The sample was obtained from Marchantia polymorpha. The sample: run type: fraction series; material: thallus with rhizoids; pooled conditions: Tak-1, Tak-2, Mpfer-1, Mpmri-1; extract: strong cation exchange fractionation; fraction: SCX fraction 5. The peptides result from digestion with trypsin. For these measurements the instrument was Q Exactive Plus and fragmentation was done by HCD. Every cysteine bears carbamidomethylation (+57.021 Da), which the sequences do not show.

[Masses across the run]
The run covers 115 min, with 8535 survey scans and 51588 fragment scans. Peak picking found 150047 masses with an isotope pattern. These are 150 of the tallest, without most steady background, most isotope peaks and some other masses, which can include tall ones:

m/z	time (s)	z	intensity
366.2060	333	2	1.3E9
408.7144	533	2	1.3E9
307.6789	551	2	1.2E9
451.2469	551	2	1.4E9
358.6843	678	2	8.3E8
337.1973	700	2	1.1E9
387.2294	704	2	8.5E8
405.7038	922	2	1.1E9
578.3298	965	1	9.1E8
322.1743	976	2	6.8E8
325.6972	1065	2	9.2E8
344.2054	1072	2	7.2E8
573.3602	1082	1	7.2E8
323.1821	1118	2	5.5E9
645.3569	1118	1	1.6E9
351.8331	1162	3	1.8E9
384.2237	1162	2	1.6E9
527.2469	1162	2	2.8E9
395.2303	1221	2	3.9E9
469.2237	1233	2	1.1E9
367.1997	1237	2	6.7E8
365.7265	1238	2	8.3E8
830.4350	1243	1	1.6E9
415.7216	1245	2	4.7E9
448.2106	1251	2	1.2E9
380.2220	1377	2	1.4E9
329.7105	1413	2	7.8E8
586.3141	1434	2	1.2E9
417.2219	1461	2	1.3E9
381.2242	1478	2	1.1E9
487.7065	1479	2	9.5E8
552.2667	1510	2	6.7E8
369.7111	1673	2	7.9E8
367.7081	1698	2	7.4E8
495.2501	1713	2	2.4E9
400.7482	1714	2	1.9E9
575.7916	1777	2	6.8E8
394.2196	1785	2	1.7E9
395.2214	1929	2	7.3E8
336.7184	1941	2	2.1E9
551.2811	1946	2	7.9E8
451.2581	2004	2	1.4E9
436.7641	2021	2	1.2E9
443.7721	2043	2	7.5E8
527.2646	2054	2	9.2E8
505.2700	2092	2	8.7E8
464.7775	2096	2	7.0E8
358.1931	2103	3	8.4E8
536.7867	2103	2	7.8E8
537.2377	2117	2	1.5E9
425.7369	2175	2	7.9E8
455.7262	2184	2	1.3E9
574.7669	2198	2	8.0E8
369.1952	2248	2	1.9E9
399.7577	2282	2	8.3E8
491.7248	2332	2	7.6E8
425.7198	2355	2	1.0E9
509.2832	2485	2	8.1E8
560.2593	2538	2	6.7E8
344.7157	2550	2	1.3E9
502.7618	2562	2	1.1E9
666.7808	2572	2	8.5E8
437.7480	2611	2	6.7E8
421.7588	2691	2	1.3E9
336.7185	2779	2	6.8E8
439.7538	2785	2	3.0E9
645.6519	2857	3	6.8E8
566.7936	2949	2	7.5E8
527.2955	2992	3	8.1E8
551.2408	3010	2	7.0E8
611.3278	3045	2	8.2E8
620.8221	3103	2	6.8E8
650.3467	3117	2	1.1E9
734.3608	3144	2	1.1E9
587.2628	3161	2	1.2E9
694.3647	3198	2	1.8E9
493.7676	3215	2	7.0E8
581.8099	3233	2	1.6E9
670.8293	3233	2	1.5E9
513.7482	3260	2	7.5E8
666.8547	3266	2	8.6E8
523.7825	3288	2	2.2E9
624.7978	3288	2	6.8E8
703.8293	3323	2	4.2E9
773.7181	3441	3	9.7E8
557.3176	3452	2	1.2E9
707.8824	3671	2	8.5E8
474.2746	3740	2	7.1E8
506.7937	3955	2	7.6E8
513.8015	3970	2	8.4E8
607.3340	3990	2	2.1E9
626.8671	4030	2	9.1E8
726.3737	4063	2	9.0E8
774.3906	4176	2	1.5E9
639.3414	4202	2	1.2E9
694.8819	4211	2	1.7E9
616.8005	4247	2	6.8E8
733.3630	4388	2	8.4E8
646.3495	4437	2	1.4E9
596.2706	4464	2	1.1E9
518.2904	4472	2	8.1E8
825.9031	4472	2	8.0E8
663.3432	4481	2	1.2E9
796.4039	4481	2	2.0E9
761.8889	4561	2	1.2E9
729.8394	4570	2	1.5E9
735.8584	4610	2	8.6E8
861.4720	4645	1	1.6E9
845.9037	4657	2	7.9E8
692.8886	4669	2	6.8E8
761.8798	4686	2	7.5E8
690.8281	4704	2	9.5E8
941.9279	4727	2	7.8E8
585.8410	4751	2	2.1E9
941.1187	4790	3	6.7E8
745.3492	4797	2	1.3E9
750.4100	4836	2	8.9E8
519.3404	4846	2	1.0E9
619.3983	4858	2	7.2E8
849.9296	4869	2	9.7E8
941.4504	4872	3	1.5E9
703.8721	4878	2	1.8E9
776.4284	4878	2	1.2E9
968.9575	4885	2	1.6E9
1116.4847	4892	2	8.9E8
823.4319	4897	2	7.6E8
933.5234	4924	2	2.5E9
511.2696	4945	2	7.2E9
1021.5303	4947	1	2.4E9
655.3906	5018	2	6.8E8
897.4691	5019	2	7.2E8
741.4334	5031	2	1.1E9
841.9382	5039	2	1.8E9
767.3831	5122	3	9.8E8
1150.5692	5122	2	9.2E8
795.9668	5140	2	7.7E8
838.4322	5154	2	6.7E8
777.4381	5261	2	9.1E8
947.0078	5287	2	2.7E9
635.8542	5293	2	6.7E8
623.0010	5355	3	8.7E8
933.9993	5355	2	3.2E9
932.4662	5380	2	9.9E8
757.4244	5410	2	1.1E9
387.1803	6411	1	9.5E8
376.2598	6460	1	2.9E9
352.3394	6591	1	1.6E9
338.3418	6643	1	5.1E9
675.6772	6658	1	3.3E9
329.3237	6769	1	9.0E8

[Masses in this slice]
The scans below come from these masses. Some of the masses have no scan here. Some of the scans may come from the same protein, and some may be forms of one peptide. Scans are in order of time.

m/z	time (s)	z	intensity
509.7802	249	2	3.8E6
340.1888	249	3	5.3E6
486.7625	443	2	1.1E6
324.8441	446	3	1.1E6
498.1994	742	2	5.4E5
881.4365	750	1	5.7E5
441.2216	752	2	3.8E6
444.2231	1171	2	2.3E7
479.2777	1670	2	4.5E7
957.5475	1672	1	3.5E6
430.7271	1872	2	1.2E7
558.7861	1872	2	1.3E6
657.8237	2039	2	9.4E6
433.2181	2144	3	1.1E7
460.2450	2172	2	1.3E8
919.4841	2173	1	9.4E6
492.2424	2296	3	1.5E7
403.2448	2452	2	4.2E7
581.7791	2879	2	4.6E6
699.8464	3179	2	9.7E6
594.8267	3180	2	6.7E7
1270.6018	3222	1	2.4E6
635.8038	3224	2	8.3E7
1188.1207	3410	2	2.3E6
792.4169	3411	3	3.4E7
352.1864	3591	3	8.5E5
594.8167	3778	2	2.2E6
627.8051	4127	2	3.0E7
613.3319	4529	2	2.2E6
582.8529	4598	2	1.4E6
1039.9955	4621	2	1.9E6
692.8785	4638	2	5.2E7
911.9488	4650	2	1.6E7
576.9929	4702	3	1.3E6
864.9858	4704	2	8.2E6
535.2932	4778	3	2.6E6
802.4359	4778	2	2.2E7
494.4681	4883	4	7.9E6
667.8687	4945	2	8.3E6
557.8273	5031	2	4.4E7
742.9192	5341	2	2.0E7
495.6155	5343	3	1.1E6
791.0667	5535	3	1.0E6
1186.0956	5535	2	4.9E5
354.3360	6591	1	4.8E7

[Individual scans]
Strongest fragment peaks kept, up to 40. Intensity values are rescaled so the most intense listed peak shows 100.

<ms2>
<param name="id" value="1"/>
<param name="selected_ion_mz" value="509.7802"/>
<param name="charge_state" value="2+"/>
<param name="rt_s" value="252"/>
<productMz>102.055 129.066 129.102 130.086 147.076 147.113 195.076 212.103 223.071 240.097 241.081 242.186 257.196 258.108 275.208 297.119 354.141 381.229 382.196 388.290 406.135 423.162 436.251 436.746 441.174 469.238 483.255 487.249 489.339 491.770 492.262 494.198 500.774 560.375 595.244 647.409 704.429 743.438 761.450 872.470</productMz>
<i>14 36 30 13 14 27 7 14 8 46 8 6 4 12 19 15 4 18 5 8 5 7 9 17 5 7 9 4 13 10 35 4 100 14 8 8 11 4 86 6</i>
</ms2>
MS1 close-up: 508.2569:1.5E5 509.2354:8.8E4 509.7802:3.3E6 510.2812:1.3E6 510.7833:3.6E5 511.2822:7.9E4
Proposed peptide: EQGGSATLKK - very strong
Fragment matches: 147.113 y1, 275.208 y2, 388.290 y3, 489.339 y4, 560.375 y5, 647.409 y6, 704.429 y7, 761.450 y8, 381.229 y8²⁺, 258.108 b2, 129.102 y1-H2O, 130.086 y1-NH3, 257.196 y2-H2O, 743.438 y8-H2O, 436.251 y9-H2O²⁺, 436.746 y9-NH3²⁺, 240.097 b2-H2O, 241.081 b2-NH3, 297.119 b3-H2O, 354.141 b4-H2O, 441.174 b5-H2O, 102.055 a1, 500.774 prec-H2O²⁺, 242.186 int LK

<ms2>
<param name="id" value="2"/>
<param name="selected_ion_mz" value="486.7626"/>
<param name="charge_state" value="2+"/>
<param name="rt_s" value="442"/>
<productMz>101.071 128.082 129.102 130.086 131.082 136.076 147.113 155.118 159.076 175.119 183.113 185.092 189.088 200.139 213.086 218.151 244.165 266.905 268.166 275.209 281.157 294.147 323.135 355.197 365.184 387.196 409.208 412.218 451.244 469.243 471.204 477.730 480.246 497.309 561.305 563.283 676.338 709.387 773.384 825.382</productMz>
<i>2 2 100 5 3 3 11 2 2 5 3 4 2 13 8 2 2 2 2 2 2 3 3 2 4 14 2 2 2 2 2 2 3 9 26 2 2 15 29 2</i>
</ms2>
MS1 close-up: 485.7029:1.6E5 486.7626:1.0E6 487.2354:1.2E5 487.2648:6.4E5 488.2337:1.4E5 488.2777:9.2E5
Proposed peptide: AKPDPVAM(+15.99)K - very strong
Fragment matches: 147.113 y1, 294.147 y2, 365.184 y3, 561.305 y5, 281.157 y5²⁺, 676.338 y6, 773.384 y7, 387.196 y7²⁺, 451.244 y8²⁺, 200.139 b2, 412.218 b4, 129.102 y1-H2O, 130.086 y1-NH3, 497.309 y5-CH4SO, 709.387 y7-CH4SO, 355.197 y7-CH4SO²⁺, 183.113 b2-NH3, 268.166 int PVA, 409.208 int PDPV, 480.246 int PDPVA

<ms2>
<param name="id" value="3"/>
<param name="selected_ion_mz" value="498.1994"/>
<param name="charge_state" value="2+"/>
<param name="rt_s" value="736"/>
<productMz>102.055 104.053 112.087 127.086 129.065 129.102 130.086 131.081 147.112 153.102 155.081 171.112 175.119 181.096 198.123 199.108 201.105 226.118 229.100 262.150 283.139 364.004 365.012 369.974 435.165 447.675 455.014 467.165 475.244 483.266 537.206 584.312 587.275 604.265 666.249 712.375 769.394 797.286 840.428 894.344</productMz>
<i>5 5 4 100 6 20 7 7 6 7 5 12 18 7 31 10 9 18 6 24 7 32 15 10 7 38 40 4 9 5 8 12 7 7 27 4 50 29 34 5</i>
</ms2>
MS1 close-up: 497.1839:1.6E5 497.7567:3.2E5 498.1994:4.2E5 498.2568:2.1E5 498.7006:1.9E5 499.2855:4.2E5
Proposed peptide: TPMECDSR - very strong
Fragment matches: 175.119 y1, 262.150 y2, 537.206 y4, 666.249 y5, 797.286 y6, 894.344 y7, 447.675 y7²⁺, 199.108 b2, 181.096 b2-H2O, 171.112 a2, 102.055 E immonium, 104.053 M immonium, 112.087 R-NH3 immonium

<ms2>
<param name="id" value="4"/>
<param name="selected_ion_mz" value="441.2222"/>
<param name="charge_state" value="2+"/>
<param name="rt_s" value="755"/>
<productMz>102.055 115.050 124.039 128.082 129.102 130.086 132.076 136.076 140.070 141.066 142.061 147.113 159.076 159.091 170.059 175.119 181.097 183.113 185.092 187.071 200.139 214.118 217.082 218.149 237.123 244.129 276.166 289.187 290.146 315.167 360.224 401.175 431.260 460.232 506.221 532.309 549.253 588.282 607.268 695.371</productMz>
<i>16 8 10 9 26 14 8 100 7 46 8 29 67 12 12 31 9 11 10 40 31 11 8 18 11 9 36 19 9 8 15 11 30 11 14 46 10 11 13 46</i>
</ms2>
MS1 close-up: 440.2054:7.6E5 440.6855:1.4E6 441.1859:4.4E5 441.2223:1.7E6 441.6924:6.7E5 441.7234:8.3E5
Proposed peptide: GEYTAAAAK - very strong
Fragment matches: 147.113 y1, 218.149 y2, 289.187 y3, 360.224 y4, 431.260 y5, 532.309 y6, 695.371 y7, 187.071 b2, 129.102 y1-H2O, 130.086 y1-NH3, 200.139 y2-H2O, 159.076 a2, 214.118 int AAA, 244.129 int TAA, 315.167 int TAAA, 102.055 E immonium, 136.076 Y immonium

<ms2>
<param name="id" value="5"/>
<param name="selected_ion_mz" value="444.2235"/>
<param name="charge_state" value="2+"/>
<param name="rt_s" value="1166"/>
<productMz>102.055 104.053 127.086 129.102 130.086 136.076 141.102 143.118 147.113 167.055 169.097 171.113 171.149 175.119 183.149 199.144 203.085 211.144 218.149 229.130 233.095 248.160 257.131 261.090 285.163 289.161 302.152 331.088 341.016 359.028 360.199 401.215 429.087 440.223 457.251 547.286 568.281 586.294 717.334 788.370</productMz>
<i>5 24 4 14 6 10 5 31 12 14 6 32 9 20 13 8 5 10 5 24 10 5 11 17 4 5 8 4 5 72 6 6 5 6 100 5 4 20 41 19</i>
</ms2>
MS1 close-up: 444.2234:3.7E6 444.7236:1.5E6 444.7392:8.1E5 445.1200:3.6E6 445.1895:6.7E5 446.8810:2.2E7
Proposed peptide: VAMEPAGGR - very strong
Fragment matches: 175.119 y1, 289.161 y3, 360.199 y4, 457.251 y5, 229.130 y5²⁺, 586.294 y6, 717.334 y7, 788.370 y8, 171.113 b2, 302.152 b3, 440.223 y5-NH3, 568.281 y6-H2O, 143.118 a2, 141.102 int PA-CO, 169.097 int PA, 203.085 int AM, 233.095 int ME-CO, 261.090 int ME, 102.055 E immonium, 104.053 M immonium

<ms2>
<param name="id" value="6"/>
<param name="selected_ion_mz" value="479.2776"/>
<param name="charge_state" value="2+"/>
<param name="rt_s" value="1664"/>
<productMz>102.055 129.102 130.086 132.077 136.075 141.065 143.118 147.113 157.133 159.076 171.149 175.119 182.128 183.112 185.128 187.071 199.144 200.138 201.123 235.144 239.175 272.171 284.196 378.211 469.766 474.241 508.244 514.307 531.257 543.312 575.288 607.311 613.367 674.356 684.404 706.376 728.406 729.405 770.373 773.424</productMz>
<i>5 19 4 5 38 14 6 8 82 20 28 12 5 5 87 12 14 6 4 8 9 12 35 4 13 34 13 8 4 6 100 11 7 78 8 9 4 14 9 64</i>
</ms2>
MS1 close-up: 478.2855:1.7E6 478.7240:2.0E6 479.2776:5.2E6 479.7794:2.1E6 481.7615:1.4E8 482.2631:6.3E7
Proposed peptide: AIVVTGNAGR - very strong
Fragment matches: 175.119 y1, 474.241 y5, 575.288 y6, 674.356 y7, 773.424 y8, 185.128 b2, 284.196 b3, 378.211 y8-H2O²⁺, 157.133 a2, 141.065 int TG-H2O, 159.076 int TG, 171.149 int VV-CO, 183.112 int VT-H2O, 199.144 int VV, 201.123 int VT

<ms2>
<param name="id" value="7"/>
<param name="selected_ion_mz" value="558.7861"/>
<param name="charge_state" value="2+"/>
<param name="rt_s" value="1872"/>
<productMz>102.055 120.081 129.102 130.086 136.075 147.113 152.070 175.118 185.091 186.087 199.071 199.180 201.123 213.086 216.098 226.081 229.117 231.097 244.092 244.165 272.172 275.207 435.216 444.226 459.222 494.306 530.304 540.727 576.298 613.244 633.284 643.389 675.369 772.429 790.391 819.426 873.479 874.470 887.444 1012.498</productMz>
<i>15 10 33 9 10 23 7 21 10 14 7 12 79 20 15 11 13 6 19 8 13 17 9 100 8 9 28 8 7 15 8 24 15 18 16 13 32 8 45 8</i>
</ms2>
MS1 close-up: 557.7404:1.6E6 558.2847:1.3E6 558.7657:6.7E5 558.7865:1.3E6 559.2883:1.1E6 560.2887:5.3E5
Proposed peptide: NETEIGQAVR - very strong
Fragment matches: 175.118 y1, 530.304 y5, 643.389 y6, 772.429 y7, 873.479 y8, 244.092 b2, 226.081 b2-H2O, 216.098 a2, 102.055 E immonium
Probably co-isolated: DLPDVEGDKK, charge 2, m/z 558.28; its peaks: 147.113 y1, 229.117 b2, 275.207 y2, 576.298 y5, 675.369 y6, 790.391 y7, 887.444 y8

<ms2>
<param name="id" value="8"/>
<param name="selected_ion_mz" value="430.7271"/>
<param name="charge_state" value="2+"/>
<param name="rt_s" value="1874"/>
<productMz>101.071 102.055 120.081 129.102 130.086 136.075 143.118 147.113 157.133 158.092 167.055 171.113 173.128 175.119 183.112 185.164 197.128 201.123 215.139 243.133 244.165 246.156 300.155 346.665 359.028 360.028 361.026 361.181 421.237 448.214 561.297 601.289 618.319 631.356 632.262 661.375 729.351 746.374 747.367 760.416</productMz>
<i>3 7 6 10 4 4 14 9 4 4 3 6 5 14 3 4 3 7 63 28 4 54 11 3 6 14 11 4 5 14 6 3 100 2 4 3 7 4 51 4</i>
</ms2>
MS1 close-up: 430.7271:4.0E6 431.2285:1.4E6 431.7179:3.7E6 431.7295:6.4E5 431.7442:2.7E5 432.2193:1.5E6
Proposed peptide: IEGLSDAR - moderate or LEGLSDAR - very weak
Fragment matches (best match): 175.119 y1, 246.156 y2, 361.181 y3, 448.214 y4, 561.297 y5, 618.319 y6, 747.367 y7, 243.133 b2, 300.155 b3, 158.092 y1-NH3, 601.289 y6-NH3, 729.351 y7-H2O, 215.139 a2, 143.118 int GL-CO, 171.113 int GL, 173.128 int LS-CO, 183.112 int LS-H2O, 201.123 int LS, 102.055 E immonium

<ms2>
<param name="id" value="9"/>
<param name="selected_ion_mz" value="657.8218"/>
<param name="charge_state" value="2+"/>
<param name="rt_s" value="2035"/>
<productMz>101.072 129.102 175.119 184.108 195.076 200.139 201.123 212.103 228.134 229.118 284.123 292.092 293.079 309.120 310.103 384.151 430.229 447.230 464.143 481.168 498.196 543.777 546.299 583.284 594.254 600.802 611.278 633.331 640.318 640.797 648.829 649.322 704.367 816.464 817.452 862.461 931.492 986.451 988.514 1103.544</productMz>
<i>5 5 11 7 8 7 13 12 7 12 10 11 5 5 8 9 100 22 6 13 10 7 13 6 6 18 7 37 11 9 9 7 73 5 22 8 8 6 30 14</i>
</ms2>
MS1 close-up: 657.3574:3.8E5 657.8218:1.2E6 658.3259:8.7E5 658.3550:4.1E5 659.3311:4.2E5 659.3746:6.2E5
Proposed peptide: NPDGNIASVGQSR - very strong
Fragment matches: 175.119 y1, 447.230 y4, 546.299 y5, 633.331 y6, 704.367 y7, 817.452 y8, 931.492 y9, 988.514 y10, 1103.544 y11, 600.802 y12²⁺, 212.103 b2, 384.151 b4, 498.196 b5, 611.278 b6, 195.076 b2-NH3, 309.120 b3-H2O, 310.103 b3-NH3, 481.168 b5-NH3, 594.254 b6-NH3, 184.108 a2, 583.284 a6, 200.139 int NI-CO, 228.134 int NI, 101.072 Q immonium

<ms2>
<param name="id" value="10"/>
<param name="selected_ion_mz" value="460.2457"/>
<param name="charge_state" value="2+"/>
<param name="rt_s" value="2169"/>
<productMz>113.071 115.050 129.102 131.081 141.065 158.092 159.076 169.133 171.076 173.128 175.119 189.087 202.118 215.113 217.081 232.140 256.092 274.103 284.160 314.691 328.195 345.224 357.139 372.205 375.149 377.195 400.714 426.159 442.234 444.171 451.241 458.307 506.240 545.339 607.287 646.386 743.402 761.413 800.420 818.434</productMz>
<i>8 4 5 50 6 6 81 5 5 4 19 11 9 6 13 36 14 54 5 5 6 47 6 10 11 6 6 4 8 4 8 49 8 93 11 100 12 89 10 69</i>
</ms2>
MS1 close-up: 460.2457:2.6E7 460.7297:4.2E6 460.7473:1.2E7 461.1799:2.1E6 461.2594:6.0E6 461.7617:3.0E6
Proposed peptide: TGDTSLLGR - very strong
Fragment matches: 175.119 y1, 232.140 y2, 345.224 y3, 458.307 y4, 545.339 y5, 646.386 y6, 761.413 y7, 818.434 y8, 159.076 b2, 274.103 b3, 375.149 b4, 158.092 y1-NH3, 215.113 y2-NH3, 328.195 y3-NH3, 314.691 y6-H2O²⁺, 743.402 y7-H2O, 372.205 y7-H2O²⁺, 800.420 y8-H2O, 400.714 y8-H2O²⁺, 141.065 b2-H2O, 256.092 b3-H2O, 357.139 b4-H2O, 444.171 b5-H2O, 131.081 a2, 451.241 prec-H2O²⁺, 171.076 int TS-H2O, 189.087 int TS, 217.081 int DT

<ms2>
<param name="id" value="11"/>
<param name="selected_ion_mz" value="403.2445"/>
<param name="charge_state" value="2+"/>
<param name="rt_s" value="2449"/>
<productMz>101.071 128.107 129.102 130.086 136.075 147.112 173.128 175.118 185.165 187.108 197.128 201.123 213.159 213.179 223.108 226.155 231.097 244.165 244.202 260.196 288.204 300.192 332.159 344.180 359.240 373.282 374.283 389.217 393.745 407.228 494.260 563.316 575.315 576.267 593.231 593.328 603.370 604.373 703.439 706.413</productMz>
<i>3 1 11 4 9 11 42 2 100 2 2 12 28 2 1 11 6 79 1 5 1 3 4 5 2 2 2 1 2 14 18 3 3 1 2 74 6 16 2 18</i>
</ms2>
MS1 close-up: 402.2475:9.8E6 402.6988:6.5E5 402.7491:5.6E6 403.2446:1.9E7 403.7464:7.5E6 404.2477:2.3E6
Proposed peptide: VIVSYPK - very strong
Fragment matches: 147.112 y1, 244.165 y2, 407.228 y3, 494.260 y4, 593.328 y5, 706.413 y6, 213.159 b2, 129.102 y1-H2O, 130.086 y1-NH3, 226.155 y2-H2O, 389.217 y3-H2O, 575.315 y5-H2O, 185.165 a2, 187.108 int VS, 300.192 int IVS, 136.075 Y immonium

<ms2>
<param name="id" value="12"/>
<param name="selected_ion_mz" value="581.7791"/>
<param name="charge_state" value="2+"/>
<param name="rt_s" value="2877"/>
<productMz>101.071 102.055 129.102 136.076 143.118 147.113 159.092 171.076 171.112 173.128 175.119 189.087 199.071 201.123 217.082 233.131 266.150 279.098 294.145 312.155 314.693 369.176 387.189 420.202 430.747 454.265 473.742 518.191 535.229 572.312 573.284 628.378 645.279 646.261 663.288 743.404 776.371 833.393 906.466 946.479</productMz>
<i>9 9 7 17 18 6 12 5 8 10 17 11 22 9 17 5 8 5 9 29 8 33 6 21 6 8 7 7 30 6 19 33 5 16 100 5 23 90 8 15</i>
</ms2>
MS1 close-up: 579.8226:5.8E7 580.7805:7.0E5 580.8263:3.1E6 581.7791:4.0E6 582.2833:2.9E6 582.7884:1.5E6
Proposed peptide: ESLGIQDNMR - very strong
Fragment matches: 175.119 y1, 420.202 y3, 535.229 y4, 663.288 y5, 776.371 y6, 833.393 y7, 946.479 y8, 473.742 y8²⁺, 217.082 b2, 387.189 b4, 645.279 y5-H2O, 646.261 y5-NH3, 199.071 b2-H2O, 312.155 b3-H2O, 369.176 b4-H2O, 102.055 a1, 189.087 a2, 143.118 int LG-CO, 171.112 int LG, 173.128 int SL-CO, 201.123 int SL, 101.071 Q immonium

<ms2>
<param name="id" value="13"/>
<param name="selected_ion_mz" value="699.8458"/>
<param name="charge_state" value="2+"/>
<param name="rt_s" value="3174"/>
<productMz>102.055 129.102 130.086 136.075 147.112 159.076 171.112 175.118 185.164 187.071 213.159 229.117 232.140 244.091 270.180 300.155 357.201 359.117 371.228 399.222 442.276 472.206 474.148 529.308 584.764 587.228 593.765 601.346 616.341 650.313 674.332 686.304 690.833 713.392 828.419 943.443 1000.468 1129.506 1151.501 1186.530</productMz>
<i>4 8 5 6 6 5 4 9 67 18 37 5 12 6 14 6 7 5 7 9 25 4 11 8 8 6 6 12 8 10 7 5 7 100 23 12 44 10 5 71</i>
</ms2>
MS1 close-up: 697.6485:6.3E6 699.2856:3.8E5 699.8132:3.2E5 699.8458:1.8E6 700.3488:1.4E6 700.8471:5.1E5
Proposed peptide: VLGEGDDPSSPIGR - very strong
Fragment matches: 175.118 y1, 232.140 y2, 442.276 y4, 529.308 y5, 616.341 y6, 713.392 y7, 357.201 y7²⁺, 828.419 y8, 943.443 y9, 1000.468 y10, 1129.506 y11, 1186.530 y12, 593.765 y12²⁺, 650.313 y13²⁺, 213.159 b2, 270.180 b3, 399.222 b4, 686.304 b7, 584.764 y12-H2O²⁺, 185.164 a2, 371.228 a4, 690.833 prec-H2O²⁺, 159.076 int GE-CO, 171.112 int LG, 187.071 int GE, 244.091 int GEG, 300.155 int LGE, 359.117 int GEGD, 102.055 E immonium

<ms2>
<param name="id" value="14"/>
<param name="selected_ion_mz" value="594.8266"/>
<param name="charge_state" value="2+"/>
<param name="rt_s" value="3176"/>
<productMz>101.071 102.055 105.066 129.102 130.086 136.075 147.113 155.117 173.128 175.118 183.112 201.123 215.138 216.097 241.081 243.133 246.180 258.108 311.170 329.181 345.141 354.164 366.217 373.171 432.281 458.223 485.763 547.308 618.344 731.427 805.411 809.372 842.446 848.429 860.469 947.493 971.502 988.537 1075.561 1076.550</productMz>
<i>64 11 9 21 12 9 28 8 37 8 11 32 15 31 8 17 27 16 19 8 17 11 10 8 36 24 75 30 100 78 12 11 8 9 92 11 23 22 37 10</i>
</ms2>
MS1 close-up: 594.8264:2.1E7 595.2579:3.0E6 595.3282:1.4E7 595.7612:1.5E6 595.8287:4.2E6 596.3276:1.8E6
Proposed peptide: LSQEIADSVVK - very strong
Fragment matches: 147.113 y1, 246.180 y2, 432.281 y4, 547.308 y5, 618.344 y6, 731.427 y7, 366.217 y7²⁺, 860.469 y8, 988.537 y9, 1075.561 y10, 201.123 b2, 329.181 b3, 458.223 b4, 129.102 y1-H2O, 130.086 y1-NH3, 971.502 y9-NH3, 485.763 y9-H2O²⁺, 183.112 b2-H2O, 311.170 b3-H2O, 173.128 a2, 215.138 int EI-CO, 216.097 int SQ, 243.133 int EI, 258.108 int QE, 345.141 int SQE, 373.171 int ADSV, 101.071 Q immonium, 102.055 E immonium

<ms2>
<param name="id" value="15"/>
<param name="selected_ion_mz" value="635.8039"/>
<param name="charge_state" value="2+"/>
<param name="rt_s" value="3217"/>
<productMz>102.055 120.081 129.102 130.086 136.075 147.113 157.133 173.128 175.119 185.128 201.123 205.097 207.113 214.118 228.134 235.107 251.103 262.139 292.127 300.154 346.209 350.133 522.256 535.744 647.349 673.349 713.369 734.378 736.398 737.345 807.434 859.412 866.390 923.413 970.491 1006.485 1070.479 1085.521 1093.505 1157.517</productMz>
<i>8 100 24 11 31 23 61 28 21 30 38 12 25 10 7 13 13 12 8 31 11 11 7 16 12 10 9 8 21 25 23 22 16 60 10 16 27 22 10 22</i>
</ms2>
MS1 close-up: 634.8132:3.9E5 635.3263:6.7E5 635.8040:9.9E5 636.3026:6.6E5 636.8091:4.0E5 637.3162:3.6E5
Proposed peptide: LSFGESQM(+15.99)LDK - very strong
Fragment matches: 147.113 y1, 262.139 y2, 522.256 y4, 737.345 y6, 866.390 y7, 923.413 y8, 1070.479 y9, 535.744 y9²⁺, 1157.517 y10, 201.123 b2, 129.102 y1-H2O, 130.086 y1-NH3, 673.349 y6-CH4SO, 859.412 y8-CH4SO, 1006.485 y9-CH4SO, 173.128 a2, 205.097 int FG, 207.113 int SF-CO, 235.107 int SF, 292.127 int SFG, 102.055 E immonium, 120.081 F immonium

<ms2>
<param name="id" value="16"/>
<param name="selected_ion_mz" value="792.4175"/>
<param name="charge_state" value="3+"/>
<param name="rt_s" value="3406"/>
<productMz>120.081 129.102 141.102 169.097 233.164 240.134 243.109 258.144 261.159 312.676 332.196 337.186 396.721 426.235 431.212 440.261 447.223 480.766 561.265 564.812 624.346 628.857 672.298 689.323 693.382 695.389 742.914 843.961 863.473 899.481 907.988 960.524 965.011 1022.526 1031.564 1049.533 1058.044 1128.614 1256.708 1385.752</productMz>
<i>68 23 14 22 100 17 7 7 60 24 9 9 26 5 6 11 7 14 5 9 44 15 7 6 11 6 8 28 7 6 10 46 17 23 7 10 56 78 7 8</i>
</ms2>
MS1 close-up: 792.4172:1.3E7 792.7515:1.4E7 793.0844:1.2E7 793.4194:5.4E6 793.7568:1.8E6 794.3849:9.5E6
Proposed peptide: FLADNQTTVEKPAPAPAPSPAPR - very strong
Fragment matches: 440.261 y4, 624.346 y6, 312.676 y6²⁺, 695.389 y7, 396.721 y8²⁺, 863.473 y9, 960.524 y10, 480.766 y10²⁺, 1031.564 y11, 1128.614 y12, 564.812 y12²⁺, 1256.708 y13, 628.857 y13²⁺, 1385.752 y14, 693.382 y14²⁺, 742.914 y15²⁺, 843.961 y17²⁺, 907.988 y18²⁺, 965.011 y19²⁺, 1022.526 y20²⁺, 1058.044 y21²⁺, 261.159 b2, 332.196 b3, 447.223 b4, 561.265 b5, 689.323 b6, 899.481 y18-NH3²⁺, 1049.533 y21-NH3²⁺, 672.298 b6-NH3, 233.164 a2, 141.102 int PA-CO, 169.097 int PA, 240.134 int APA, 243.109 int NQ, 258.144 int EK, 337.186 int PAPA, 426.235 int EKPA, 431.212 int TTVE, 120.081 F immonium

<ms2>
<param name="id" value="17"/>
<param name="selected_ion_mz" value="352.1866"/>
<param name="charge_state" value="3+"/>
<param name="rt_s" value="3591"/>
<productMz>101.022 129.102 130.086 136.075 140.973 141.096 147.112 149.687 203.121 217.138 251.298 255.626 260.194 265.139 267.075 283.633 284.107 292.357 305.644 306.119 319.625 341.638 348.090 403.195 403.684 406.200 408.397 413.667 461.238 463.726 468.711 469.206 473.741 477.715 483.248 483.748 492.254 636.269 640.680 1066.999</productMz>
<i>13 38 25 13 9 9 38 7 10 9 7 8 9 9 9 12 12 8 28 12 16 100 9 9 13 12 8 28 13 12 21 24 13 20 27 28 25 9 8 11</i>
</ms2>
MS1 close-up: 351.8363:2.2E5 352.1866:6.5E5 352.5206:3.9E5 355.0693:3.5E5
Proposed peptide: none found

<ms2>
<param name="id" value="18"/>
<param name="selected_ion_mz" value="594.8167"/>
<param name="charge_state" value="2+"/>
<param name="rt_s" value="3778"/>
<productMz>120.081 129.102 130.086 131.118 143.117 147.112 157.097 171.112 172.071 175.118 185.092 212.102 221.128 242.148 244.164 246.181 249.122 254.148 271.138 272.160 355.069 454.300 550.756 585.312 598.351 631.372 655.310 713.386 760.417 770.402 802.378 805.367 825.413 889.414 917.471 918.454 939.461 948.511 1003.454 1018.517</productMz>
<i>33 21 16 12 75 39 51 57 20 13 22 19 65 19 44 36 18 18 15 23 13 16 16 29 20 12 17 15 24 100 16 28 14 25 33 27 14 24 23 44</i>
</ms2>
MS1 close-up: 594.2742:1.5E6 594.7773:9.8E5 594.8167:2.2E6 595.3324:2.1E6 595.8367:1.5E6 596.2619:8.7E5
Proposed peptide: AVTFGDGSPLPK - very strong
Fragment matches: 147.112 y1, 244.164 y2, 454.300 y4, 598.351 y6, 713.386 y7, 770.402 y8, 917.471 y9, 1018.517 y10, 171.112 b2, 272.160 b3, 129.102 y1-H2O, 130.086 y1-NH3, 254.148 b3-H2O, 143.117 a2, 157.097 int SP-CO, 185.092 int SP, 221.128 int TF-CO, 249.122 int TF, 120.081 F immonium

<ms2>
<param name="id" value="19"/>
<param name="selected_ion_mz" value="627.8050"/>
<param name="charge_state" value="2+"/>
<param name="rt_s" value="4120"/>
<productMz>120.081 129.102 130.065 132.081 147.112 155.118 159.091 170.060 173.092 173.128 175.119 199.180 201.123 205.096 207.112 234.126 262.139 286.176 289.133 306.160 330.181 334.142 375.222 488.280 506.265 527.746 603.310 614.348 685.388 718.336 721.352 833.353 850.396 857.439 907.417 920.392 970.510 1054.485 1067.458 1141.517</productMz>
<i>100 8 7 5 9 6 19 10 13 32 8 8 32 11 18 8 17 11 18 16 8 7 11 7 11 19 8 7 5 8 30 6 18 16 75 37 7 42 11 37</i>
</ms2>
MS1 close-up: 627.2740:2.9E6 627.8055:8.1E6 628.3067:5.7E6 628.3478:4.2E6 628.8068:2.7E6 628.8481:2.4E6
Relative to scan 15, the neutral mass is about 16.00 Da lighter. The peaks in common include scan 15's b2, y1 and y2. Shifted by that mass: scan 15's y4 to 506.265, y6 to 721.352, y7 to 850.396, y8 to 907.417, y9 to 1054.485.
Proposed peptide: LSFGESQMLDK - very strong
Fragment matches: 147.112 y1, 262.139 y2, 375.222 y3, 506.265 y4, 721.352 y6, 850.396 y7, 907.417 y8, 1054.485 y9, 527.746 y9²⁺, 1141.517 y10, 201.123 b2, 129.102 y1-H2O, 330.181 b3-H2O, 173.128 a2, 205.096 int FG, 120.081 F immonium

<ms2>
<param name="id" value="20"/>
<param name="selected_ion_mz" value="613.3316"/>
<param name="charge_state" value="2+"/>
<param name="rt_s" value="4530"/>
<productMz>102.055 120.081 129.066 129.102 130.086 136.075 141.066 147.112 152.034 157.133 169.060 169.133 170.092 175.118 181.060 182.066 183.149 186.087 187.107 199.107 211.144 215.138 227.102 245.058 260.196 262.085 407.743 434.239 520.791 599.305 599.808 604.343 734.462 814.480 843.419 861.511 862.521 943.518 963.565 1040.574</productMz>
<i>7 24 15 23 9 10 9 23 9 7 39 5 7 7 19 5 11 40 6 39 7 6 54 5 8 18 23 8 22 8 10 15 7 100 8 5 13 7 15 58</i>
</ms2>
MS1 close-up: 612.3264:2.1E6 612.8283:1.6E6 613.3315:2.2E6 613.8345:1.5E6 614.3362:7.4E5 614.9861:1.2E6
Proposed peptide: GQPEPLGLTWK - very strong
Fragment matches: 147.112 y1, 434.239 y3, 604.343 y5, 814.480 y7, 407.743 y7²⁺, 943.518 y8, 1040.574 y9, 520.791 y9²⁺, 186.087 b2, 129.102 y1-H2O, 130.086 y1-NH3, 169.060 b2-NH3, 183.149 int PL-CO, 199.107 int PE-CO, 211.144 int PL, 215.138 int LT, 227.102 int PE, 102.055 E immonium

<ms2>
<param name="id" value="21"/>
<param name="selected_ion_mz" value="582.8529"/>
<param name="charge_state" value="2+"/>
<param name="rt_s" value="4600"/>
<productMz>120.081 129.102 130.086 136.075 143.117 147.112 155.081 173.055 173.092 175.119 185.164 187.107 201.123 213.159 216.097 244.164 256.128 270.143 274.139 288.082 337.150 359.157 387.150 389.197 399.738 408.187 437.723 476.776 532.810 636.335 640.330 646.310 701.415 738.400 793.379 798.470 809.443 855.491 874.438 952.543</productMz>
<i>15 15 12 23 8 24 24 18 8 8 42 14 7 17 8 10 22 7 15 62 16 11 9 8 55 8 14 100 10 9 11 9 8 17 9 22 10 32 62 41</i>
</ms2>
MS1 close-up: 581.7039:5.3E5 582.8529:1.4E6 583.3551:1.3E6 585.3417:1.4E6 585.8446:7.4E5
Proposed peptide: VIPGPGIVDGLK - strong
Fragment matches: 147.112 y1, 701.415 y7, 798.470 y8, 399.738 y8²⁺, 855.491 y9, 952.543 y10, 476.776 y10²⁺, 213.159 b2, 129.102 y1-H2O, 130.086 y1-NH3, 185.164 a2, 155.081 int PG, 173.055 int DG

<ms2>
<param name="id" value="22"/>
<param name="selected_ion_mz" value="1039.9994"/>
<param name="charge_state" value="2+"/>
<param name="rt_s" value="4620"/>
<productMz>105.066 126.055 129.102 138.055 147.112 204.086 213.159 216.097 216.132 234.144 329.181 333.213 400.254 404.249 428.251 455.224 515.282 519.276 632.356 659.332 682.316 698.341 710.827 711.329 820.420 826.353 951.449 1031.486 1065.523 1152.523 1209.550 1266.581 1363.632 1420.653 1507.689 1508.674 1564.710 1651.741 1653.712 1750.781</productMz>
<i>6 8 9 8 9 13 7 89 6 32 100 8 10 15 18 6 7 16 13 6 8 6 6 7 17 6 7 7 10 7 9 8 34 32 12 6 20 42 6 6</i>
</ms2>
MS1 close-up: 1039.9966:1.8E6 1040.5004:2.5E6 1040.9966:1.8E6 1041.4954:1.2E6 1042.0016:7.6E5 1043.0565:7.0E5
Proposed peptide: SQLVSGSGPGGSNMGMLDAVSK - very strong
Fragment matches: 147.112 y1, 234.144 y2, 333.213 y3, 404.249 y4, 519.276 y5, 632.356 y6, 820.420 y8, 951.449 y9, 1152.523 y11, 1209.550 y12, 1266.581 y13, 1363.632 y14, 682.316 y14²⁺, 1420.653 y15, 710.827 y15²⁺, 1507.689 y16, 1564.710 y17, 1651.741 y18, 216.097 b2, 329.181 b3, 428.251 b4, 515.282 b5, 659.332 b7, 129.102 y1-H2O, 216.132 y2-H2O, 698.341 b8-H2O, 400.254 a4, 1031.486 prec-NH3²⁺, 213.159 int LV, 711.329 y15²⁺ isotope

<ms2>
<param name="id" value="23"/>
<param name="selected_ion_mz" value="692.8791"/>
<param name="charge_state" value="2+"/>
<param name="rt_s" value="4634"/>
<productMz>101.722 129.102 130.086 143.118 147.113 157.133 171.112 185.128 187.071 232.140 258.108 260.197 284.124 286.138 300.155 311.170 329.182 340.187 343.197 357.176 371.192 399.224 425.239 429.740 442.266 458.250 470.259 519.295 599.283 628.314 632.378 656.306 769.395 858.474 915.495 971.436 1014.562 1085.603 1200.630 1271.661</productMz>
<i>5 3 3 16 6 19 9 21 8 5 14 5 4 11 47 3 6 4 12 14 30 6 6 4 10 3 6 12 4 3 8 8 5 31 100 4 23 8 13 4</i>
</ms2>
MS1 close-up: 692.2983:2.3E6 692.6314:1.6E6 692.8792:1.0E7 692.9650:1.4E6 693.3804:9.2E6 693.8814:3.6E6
Proposed peptide: LADAVGPEICVLK - very strong
Fragment matches: 147.113 y1, 260.197 y2, 519.295 y4, 632.378 y5, 858.474 y7, 429.740 y7²⁺, 915.495 y8, 458.250 y8²⁺, 1014.562 y9, 1085.603 y10, 1200.630 y11, 1271.661 y12, 185.128 b2, 300.155 b3, 371.192 b4, 470.259 b5, 129.102 y1-H2O, 130.086 y1-NH3, 157.133 a2, 343.197 a4, 442.266 a5, 143.118 int AV-CO, 171.112 int AV, 187.071 int AD, 258.108 int ADA, 284.124 int GPE, 286.138 int DAV, 340.187 int PEI, 357.176 int ADAV, 599.283 int PEICV

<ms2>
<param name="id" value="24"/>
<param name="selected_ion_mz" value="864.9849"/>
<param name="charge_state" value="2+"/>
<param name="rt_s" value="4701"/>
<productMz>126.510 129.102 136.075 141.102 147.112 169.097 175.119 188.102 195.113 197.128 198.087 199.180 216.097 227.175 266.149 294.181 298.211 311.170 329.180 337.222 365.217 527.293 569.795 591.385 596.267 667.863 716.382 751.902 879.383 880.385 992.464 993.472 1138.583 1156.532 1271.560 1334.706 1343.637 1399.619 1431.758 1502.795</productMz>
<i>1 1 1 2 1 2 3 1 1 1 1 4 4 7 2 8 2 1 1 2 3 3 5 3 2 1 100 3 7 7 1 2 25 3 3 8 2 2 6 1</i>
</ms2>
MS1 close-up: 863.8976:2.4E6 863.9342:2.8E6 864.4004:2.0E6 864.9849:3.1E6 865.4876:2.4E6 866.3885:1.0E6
Proposed peptide: LLAPPVPGQESLPSPAR - strong
Fragment matches: 175.119 y1, 527.293 y5, 1138.583 y11, 569.795 y11²⁺, 1334.706 y13, 1431.758 y14, 716.382 y14²⁺, 1502.795 y15, 751.902 y15²⁺, 227.175 b2, 298.211 b3, 591.385 b6, 199.180 a2, 141.102 int AP-CO, 169.097 int AP, 195.113 int PP, 197.128 int PV, 266.149 int APP, 294.181 int PPV, 365.217 int APPV

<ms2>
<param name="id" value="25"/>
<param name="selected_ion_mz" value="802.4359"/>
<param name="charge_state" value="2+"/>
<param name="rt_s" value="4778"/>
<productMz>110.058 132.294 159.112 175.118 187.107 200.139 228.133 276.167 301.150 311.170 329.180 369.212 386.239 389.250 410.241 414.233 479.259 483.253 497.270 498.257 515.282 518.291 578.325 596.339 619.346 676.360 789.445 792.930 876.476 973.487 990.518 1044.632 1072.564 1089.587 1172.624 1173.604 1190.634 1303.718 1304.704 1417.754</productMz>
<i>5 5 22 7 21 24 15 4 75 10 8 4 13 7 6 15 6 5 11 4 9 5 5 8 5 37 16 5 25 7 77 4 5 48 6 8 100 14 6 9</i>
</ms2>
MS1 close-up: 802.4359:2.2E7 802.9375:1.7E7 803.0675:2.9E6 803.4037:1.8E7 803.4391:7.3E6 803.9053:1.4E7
Proposed peptide: SVNITVNSIGTELTR - very strong
Fragment matches: 175.118 y1, 276.167 y2, 389.250 y3, 518.291 y4, 676.360 y6, 789.445 y7, 876.476 y8, 990.518 y9, 1089.587 y10, 1190.634 y11, 1303.718 y12, 1417.754 y13, 187.107 b2, 301.150 b3, 414.233 b4, 515.282 b5, 973.487 y9-NH3, 1072.564 y10-NH3, 1172.624 y11-H2O, 1173.604 y11-NH3, 497.270 b5-H2O, 498.257 b5-NH3, 596.339 b6-H2O, 159.112 a2, 386.239 a4, 200.139 int NI-CO, 228.133 int NI, 311.170 int NIT-H2O, 329.180 int NIT

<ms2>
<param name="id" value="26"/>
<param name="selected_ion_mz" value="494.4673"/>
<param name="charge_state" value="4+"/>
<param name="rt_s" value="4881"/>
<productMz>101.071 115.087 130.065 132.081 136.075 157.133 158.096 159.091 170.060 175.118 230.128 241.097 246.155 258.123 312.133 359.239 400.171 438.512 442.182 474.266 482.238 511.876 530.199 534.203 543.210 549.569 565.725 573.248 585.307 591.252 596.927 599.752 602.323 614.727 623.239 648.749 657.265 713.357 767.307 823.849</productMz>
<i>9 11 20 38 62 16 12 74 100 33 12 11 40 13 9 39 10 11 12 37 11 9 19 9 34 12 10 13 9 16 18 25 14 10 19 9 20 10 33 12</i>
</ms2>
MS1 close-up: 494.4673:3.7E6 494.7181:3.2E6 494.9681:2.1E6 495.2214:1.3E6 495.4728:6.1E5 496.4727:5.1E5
Proposed peptide: not identified

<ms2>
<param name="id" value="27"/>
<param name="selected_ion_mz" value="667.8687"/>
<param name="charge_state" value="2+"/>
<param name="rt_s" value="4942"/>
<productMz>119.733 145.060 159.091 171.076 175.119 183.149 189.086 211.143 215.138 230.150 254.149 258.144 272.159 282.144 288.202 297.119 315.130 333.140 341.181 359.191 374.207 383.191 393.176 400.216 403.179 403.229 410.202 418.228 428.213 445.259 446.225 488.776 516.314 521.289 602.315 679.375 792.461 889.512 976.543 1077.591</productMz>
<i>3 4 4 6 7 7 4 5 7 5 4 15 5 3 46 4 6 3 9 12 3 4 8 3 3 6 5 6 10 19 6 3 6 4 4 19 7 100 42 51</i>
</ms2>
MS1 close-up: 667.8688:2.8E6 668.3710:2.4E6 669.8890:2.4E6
Proposed peptide: SGITSPIYIDLR - very strong
Fragment matches: 175.119 y1, 288.202 y2, 403.229 y3, 516.314 y4, 679.375 y5, 792.461 y6, 889.512 y7, 445.259 y7²⁺, 976.543 y8, 488.776 y8²⁺, 1077.591 y9, 145.060 b2, 258.144 b3, 359.191 b4, 446.225 b5, 341.181 b4-H2O, 428.213 b5-H2O, 230.150 a3, 418.228 a5, 171.076 int TS-H2O, 183.149 int PI-CO, 189.086 int TS, 211.143 int PI, 215.138 int IT, 254.149 int GIT-H2O, 272.159 int GIT, 374.207 int PIY, 602.315 int PIYID

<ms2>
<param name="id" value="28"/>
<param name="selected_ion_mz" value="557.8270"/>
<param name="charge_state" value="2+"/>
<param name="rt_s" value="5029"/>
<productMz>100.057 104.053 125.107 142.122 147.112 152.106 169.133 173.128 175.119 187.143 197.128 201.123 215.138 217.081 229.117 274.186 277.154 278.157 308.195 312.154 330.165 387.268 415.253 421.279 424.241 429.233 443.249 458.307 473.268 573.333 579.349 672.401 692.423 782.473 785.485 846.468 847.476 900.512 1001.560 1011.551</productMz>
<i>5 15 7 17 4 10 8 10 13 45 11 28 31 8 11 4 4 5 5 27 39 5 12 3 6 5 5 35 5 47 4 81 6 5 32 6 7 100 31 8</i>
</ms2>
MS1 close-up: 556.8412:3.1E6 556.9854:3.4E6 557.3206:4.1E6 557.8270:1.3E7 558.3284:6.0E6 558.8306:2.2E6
Proposed peptide: LTDIVDALVR - very strong
Fragment matches: 175.119 y1, 274.186 y2, 387.268 y3, 458.307 y4, 573.333 y5, 672.401 y6, 785.485 y7, 900.512 y8, 1001.560 y9, 215.138 b2, 330.165 b3, 443.249 b4, 197.128 b2-H2O, 312.154 b3-H2O, 187.143 a2, 415.253 a4, 201.123 int DI-CO, 217.081 int TD, 229.117 int DI, 429.233 int TDIV

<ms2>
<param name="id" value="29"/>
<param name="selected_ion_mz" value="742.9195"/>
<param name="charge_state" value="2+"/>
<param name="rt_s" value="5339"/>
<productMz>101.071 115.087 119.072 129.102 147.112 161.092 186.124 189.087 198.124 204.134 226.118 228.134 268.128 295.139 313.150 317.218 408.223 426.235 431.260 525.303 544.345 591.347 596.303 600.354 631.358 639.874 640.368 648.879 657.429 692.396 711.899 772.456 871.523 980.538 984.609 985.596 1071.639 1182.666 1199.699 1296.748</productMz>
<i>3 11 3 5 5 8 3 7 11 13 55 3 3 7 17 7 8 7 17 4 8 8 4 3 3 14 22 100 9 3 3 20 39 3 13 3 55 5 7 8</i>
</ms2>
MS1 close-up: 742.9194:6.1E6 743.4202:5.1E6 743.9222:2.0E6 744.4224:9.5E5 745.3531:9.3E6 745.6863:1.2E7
Proposed peptide: TSPQSIVDLINLGK - very strong
Fragment matches: 147.112 y1, 204.134 y2, 317.218 y3, 431.260 y4, 544.345 y5, 657.429 y6, 772.456 y7, 871.523 y8, 984.609 y9, 1071.639 y10, 1199.699 y11, 600.354 y11²⁺, 1296.748 y12, 648.879 y12²⁺, 692.396 y13²⁺, 189.087 b2, 129.102 y1-H2O, 186.124 y2-H2O, 1182.666 y11-NH3, 591.347 y11-H2O²⁺, 639.874 y12-H2O²⁺, 640.368 y12-NH3²⁺, 268.128 b3-H2O, 596.303 b6-H2O, 161.092 a2, 198.124 int PQ-CO, 226.118 int PQ, 228.134 int IN, 295.139 int SPQ-H2O, 313.150 int SPQ, 426.235 int PQSI, 525.303 int PQSIV, 101.071 Q immonium

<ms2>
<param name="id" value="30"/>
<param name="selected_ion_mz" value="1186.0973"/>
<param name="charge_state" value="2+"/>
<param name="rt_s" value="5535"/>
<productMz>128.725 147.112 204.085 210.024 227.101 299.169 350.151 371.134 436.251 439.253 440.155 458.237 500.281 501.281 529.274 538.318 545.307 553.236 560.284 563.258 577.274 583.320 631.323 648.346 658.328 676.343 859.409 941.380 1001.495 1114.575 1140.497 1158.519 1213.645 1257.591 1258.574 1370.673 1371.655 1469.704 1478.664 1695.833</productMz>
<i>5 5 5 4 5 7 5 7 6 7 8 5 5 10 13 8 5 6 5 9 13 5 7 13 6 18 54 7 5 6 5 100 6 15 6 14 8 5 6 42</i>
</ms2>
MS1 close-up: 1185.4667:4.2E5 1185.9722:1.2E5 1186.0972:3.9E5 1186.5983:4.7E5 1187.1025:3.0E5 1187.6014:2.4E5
Proposed peptide: MVGGLAFPEVLVPSDPSQDVDAK - strong
Fragment matches: 147.112 y1, 859.409 y8, 1158.519 y11, 1257.591 y12, 1370.673 y13, 1695.833 y16, 458.237 b5, 529.274 b6, 676.343 b7, 1001.495 b10, 1114.575 b11, 1213.645 b12, 1140.497 y11-H2O, 658.328 b7-H2O, 501.281 a6, 648.346 a7, 227.101 int PE, 299.169 int GGLA, 439.253 int PEVL, 538.318 int PEVLV

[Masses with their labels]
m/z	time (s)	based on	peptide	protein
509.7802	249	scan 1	EQGGSATLKK	Uridine 5'-monophosphate synthase (A0A176WBH2)
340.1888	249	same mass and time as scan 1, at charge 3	EQGGSATLKK	Uridine 5'-monophosphate synthase (A0A176WBH2)
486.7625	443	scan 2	AKPDPVAM(+15.99)K	Uncharacterized protein (A0A176VXP9)
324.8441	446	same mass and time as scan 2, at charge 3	AKPDPVAM(+15.99)K	Uncharacterized protein (A0A176VXP9)
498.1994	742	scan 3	TPMECDSR	Glycosyl hydrolase family 13 catalytic domain-containing protein (A0AAF6AYW5)
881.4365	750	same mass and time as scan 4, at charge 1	GEYTAAAAK	Uridine 5'-monophosphate synthase (A0A176WBH2)
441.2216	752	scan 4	GEYTAAAAK	Uridine 5'-monophosphate synthase (A0A176WBH2)
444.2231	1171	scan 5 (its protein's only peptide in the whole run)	VAMEPAGGR	DUF4057 domain-containing protein (A0AAF6ALY5) (rests on one peptide)
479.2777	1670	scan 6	AIVVTGNAGR	Uncharacterized protein (A0A176VXP9)
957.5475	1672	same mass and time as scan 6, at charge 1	AIVVTGNAGR	Uncharacterized protein (A0A176VXP9)
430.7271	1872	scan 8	IEGLSDAR (I or L uncertain)	Uncharacterized protein (A0A176VXP9)
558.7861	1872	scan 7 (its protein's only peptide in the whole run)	NETEIGQAVR	NADP-dependent oxidoreductase domain-containing protein (A0A176W6H3) (rests on one peptide)
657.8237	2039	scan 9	NPDGNIASVGQSR	RNA polymerase II-associated protein 1 C-terminal domain-containing protein (A0A176W568)
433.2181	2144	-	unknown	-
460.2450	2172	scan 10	TGDTSLLGR	Uncharacterized protein (A0A176VXP9)
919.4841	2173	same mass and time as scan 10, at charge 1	TGDTSLLGR	Uncharacterized protein (A0A176VXP9)
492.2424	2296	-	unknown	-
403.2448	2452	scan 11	VIVSYPK	Uridine 5'-monophosphate synthase (A0A176WBH2)
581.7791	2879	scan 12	ESLGIQDNMR	RNA polymerase II-associated protein 1 C-terminal domain-containing protein (A0A176W568)
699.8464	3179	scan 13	VLGEGDDPSSPIGR	TauD/TfdA-like domain-containing protein (A0A176VNC0)
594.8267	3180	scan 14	LSQEIADSVVK	Uridine 5'-monophosphate synthase (A0A176WBH2)
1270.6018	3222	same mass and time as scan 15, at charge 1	LSFGESQM(+15.99)LDK	V-type proton ATPase subunit (A0A176WF55)
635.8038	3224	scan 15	LSFGESQM(+15.99)LDK	V-type proton ATPase subunit (A0A176WF55)
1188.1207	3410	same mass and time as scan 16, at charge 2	FLADNQTTVEKPAPAPAPSPAPR	Uridine 5'-monophosphate synthase (A0A176WBH2)
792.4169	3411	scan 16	FLADNQTTVEKPAPAPAPSPAPR	Uridine 5'-monophosphate synthase (A0A176WBH2)
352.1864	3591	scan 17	unknown	-
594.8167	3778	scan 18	AVTFGDGSPLPK	TauD/TfdA-like domain-containing protein (A0A176VNC0)
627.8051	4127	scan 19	LSFGESQMLDK	V-type proton ATPase subunit (A0A176WF55)
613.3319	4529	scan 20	GQPEPLGLTWK	Glycosyl hydrolase family 13 catalytic domain-containing protein (A0AAF6AYW5)
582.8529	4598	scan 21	VIPGPGIVDGLK	Uridine 5'-monophosphate synthase (A0A176WBH2)
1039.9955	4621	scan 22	SQLVSGSGPGGSNMGMLDAVSK	RNA polymerase II-associated protein 1 C-terminal domain-containing protein (A0A176W568)
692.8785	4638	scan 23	LADAVGPEICVLK	Uridine 5'-monophosphate synthase (A0A176WBH2)
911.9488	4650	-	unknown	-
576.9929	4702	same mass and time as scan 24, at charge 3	LLAPPVPGQESLPSPAR	Glycosyl hydrolase family 13 catalytic domain-containing protein (A0AAF6AYW5)
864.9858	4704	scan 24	LLAPPVPGQESLPSPAR	Glycosyl hydrolase family 13 catalytic domain-containing protein (A0AAF6AYW5)
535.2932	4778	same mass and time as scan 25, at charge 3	SVNITVNSIGTELTR	V-type proton ATPase subunit (A0A176WF55)
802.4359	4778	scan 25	SVNITVNSIGTELTR	V-type proton ATPase subunit (A0A176WF55)
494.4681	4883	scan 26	unknown	-
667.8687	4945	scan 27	SGITSPIYIDLR	Uridine 5'-monophosphate synthase (A0A176WBH2)
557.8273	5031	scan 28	LTDIVDALVR	Uridine 5'-monophosphate synthase (A0A176WBH2)
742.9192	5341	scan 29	TSPQSIVDLINLGK	Uncharacterized protein (A0A176VXP9)
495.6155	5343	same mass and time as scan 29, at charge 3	TSPQSIVDLINLGK	Uncharacterized protein (A0A176VXP9)
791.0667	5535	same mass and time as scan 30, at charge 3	MVGGLAFPEVLVPSDPSQDVDAK	TauD/TfdA-like domain-containing protein (A0A176VNC0)
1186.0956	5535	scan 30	MVGGLAFPEVLVPSDPSQDVDAK	TauD/TfdA-like domain-containing protein (A0A176VNC0)
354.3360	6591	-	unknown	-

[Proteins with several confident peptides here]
- Scans 1, 4, 11, 14, 16, 21, 23, 27 and 28: 9 peptides of Uridine 5'-monophosphate synthase (AXG93_977s1020, A0A176WBH2). These scans cover residues 27-45, 151-160, 171-180, 184-217, 262-274, 337-348 and 373-381 of its 478 residues.
- Scans 2, 6, 8, 10 and 29: 5 peptides of Uncharacterized protein (AXG93_3217s1810, A0A176VXP9). These scans cover residues 50-59, 75-83, 216-223, 463-476 and 589-597 of its 817 residues.
- Scans 3, 20 and 24: 3 peptides of Glycosyl hydrolase family 13 catalytic domain-containing protein (Mp_3g09040, A0AAF6AYW5). These scans cover residues 234-241, 293-303 and 390-406 of its 975 residues.
- Scans 9, 12 and 22: 3 peptides of RNA polymerase II-associated protein 1 C-terminal domain-containing protein (AXG93_2515s1080, A0A176W568). These scans cover residues 270-291, 356-368 and 820-829 of its 1699 residues.
- Scans 13, 18 and 30: 3 peptides of TauD/TfdA-like domain-containing protein (AXG93_868s1240, A0A176VNC0). These scans cover residues 346-368, 507-520 and 594-605 of its 656 residues.
- Scans 15, 19 and 25: 2 peptides of V-type proton ATPase subunit (AXG93_2834s1090, A0A176WF55). These scans cover residues 220-234 and 281-291 of its 351 residues.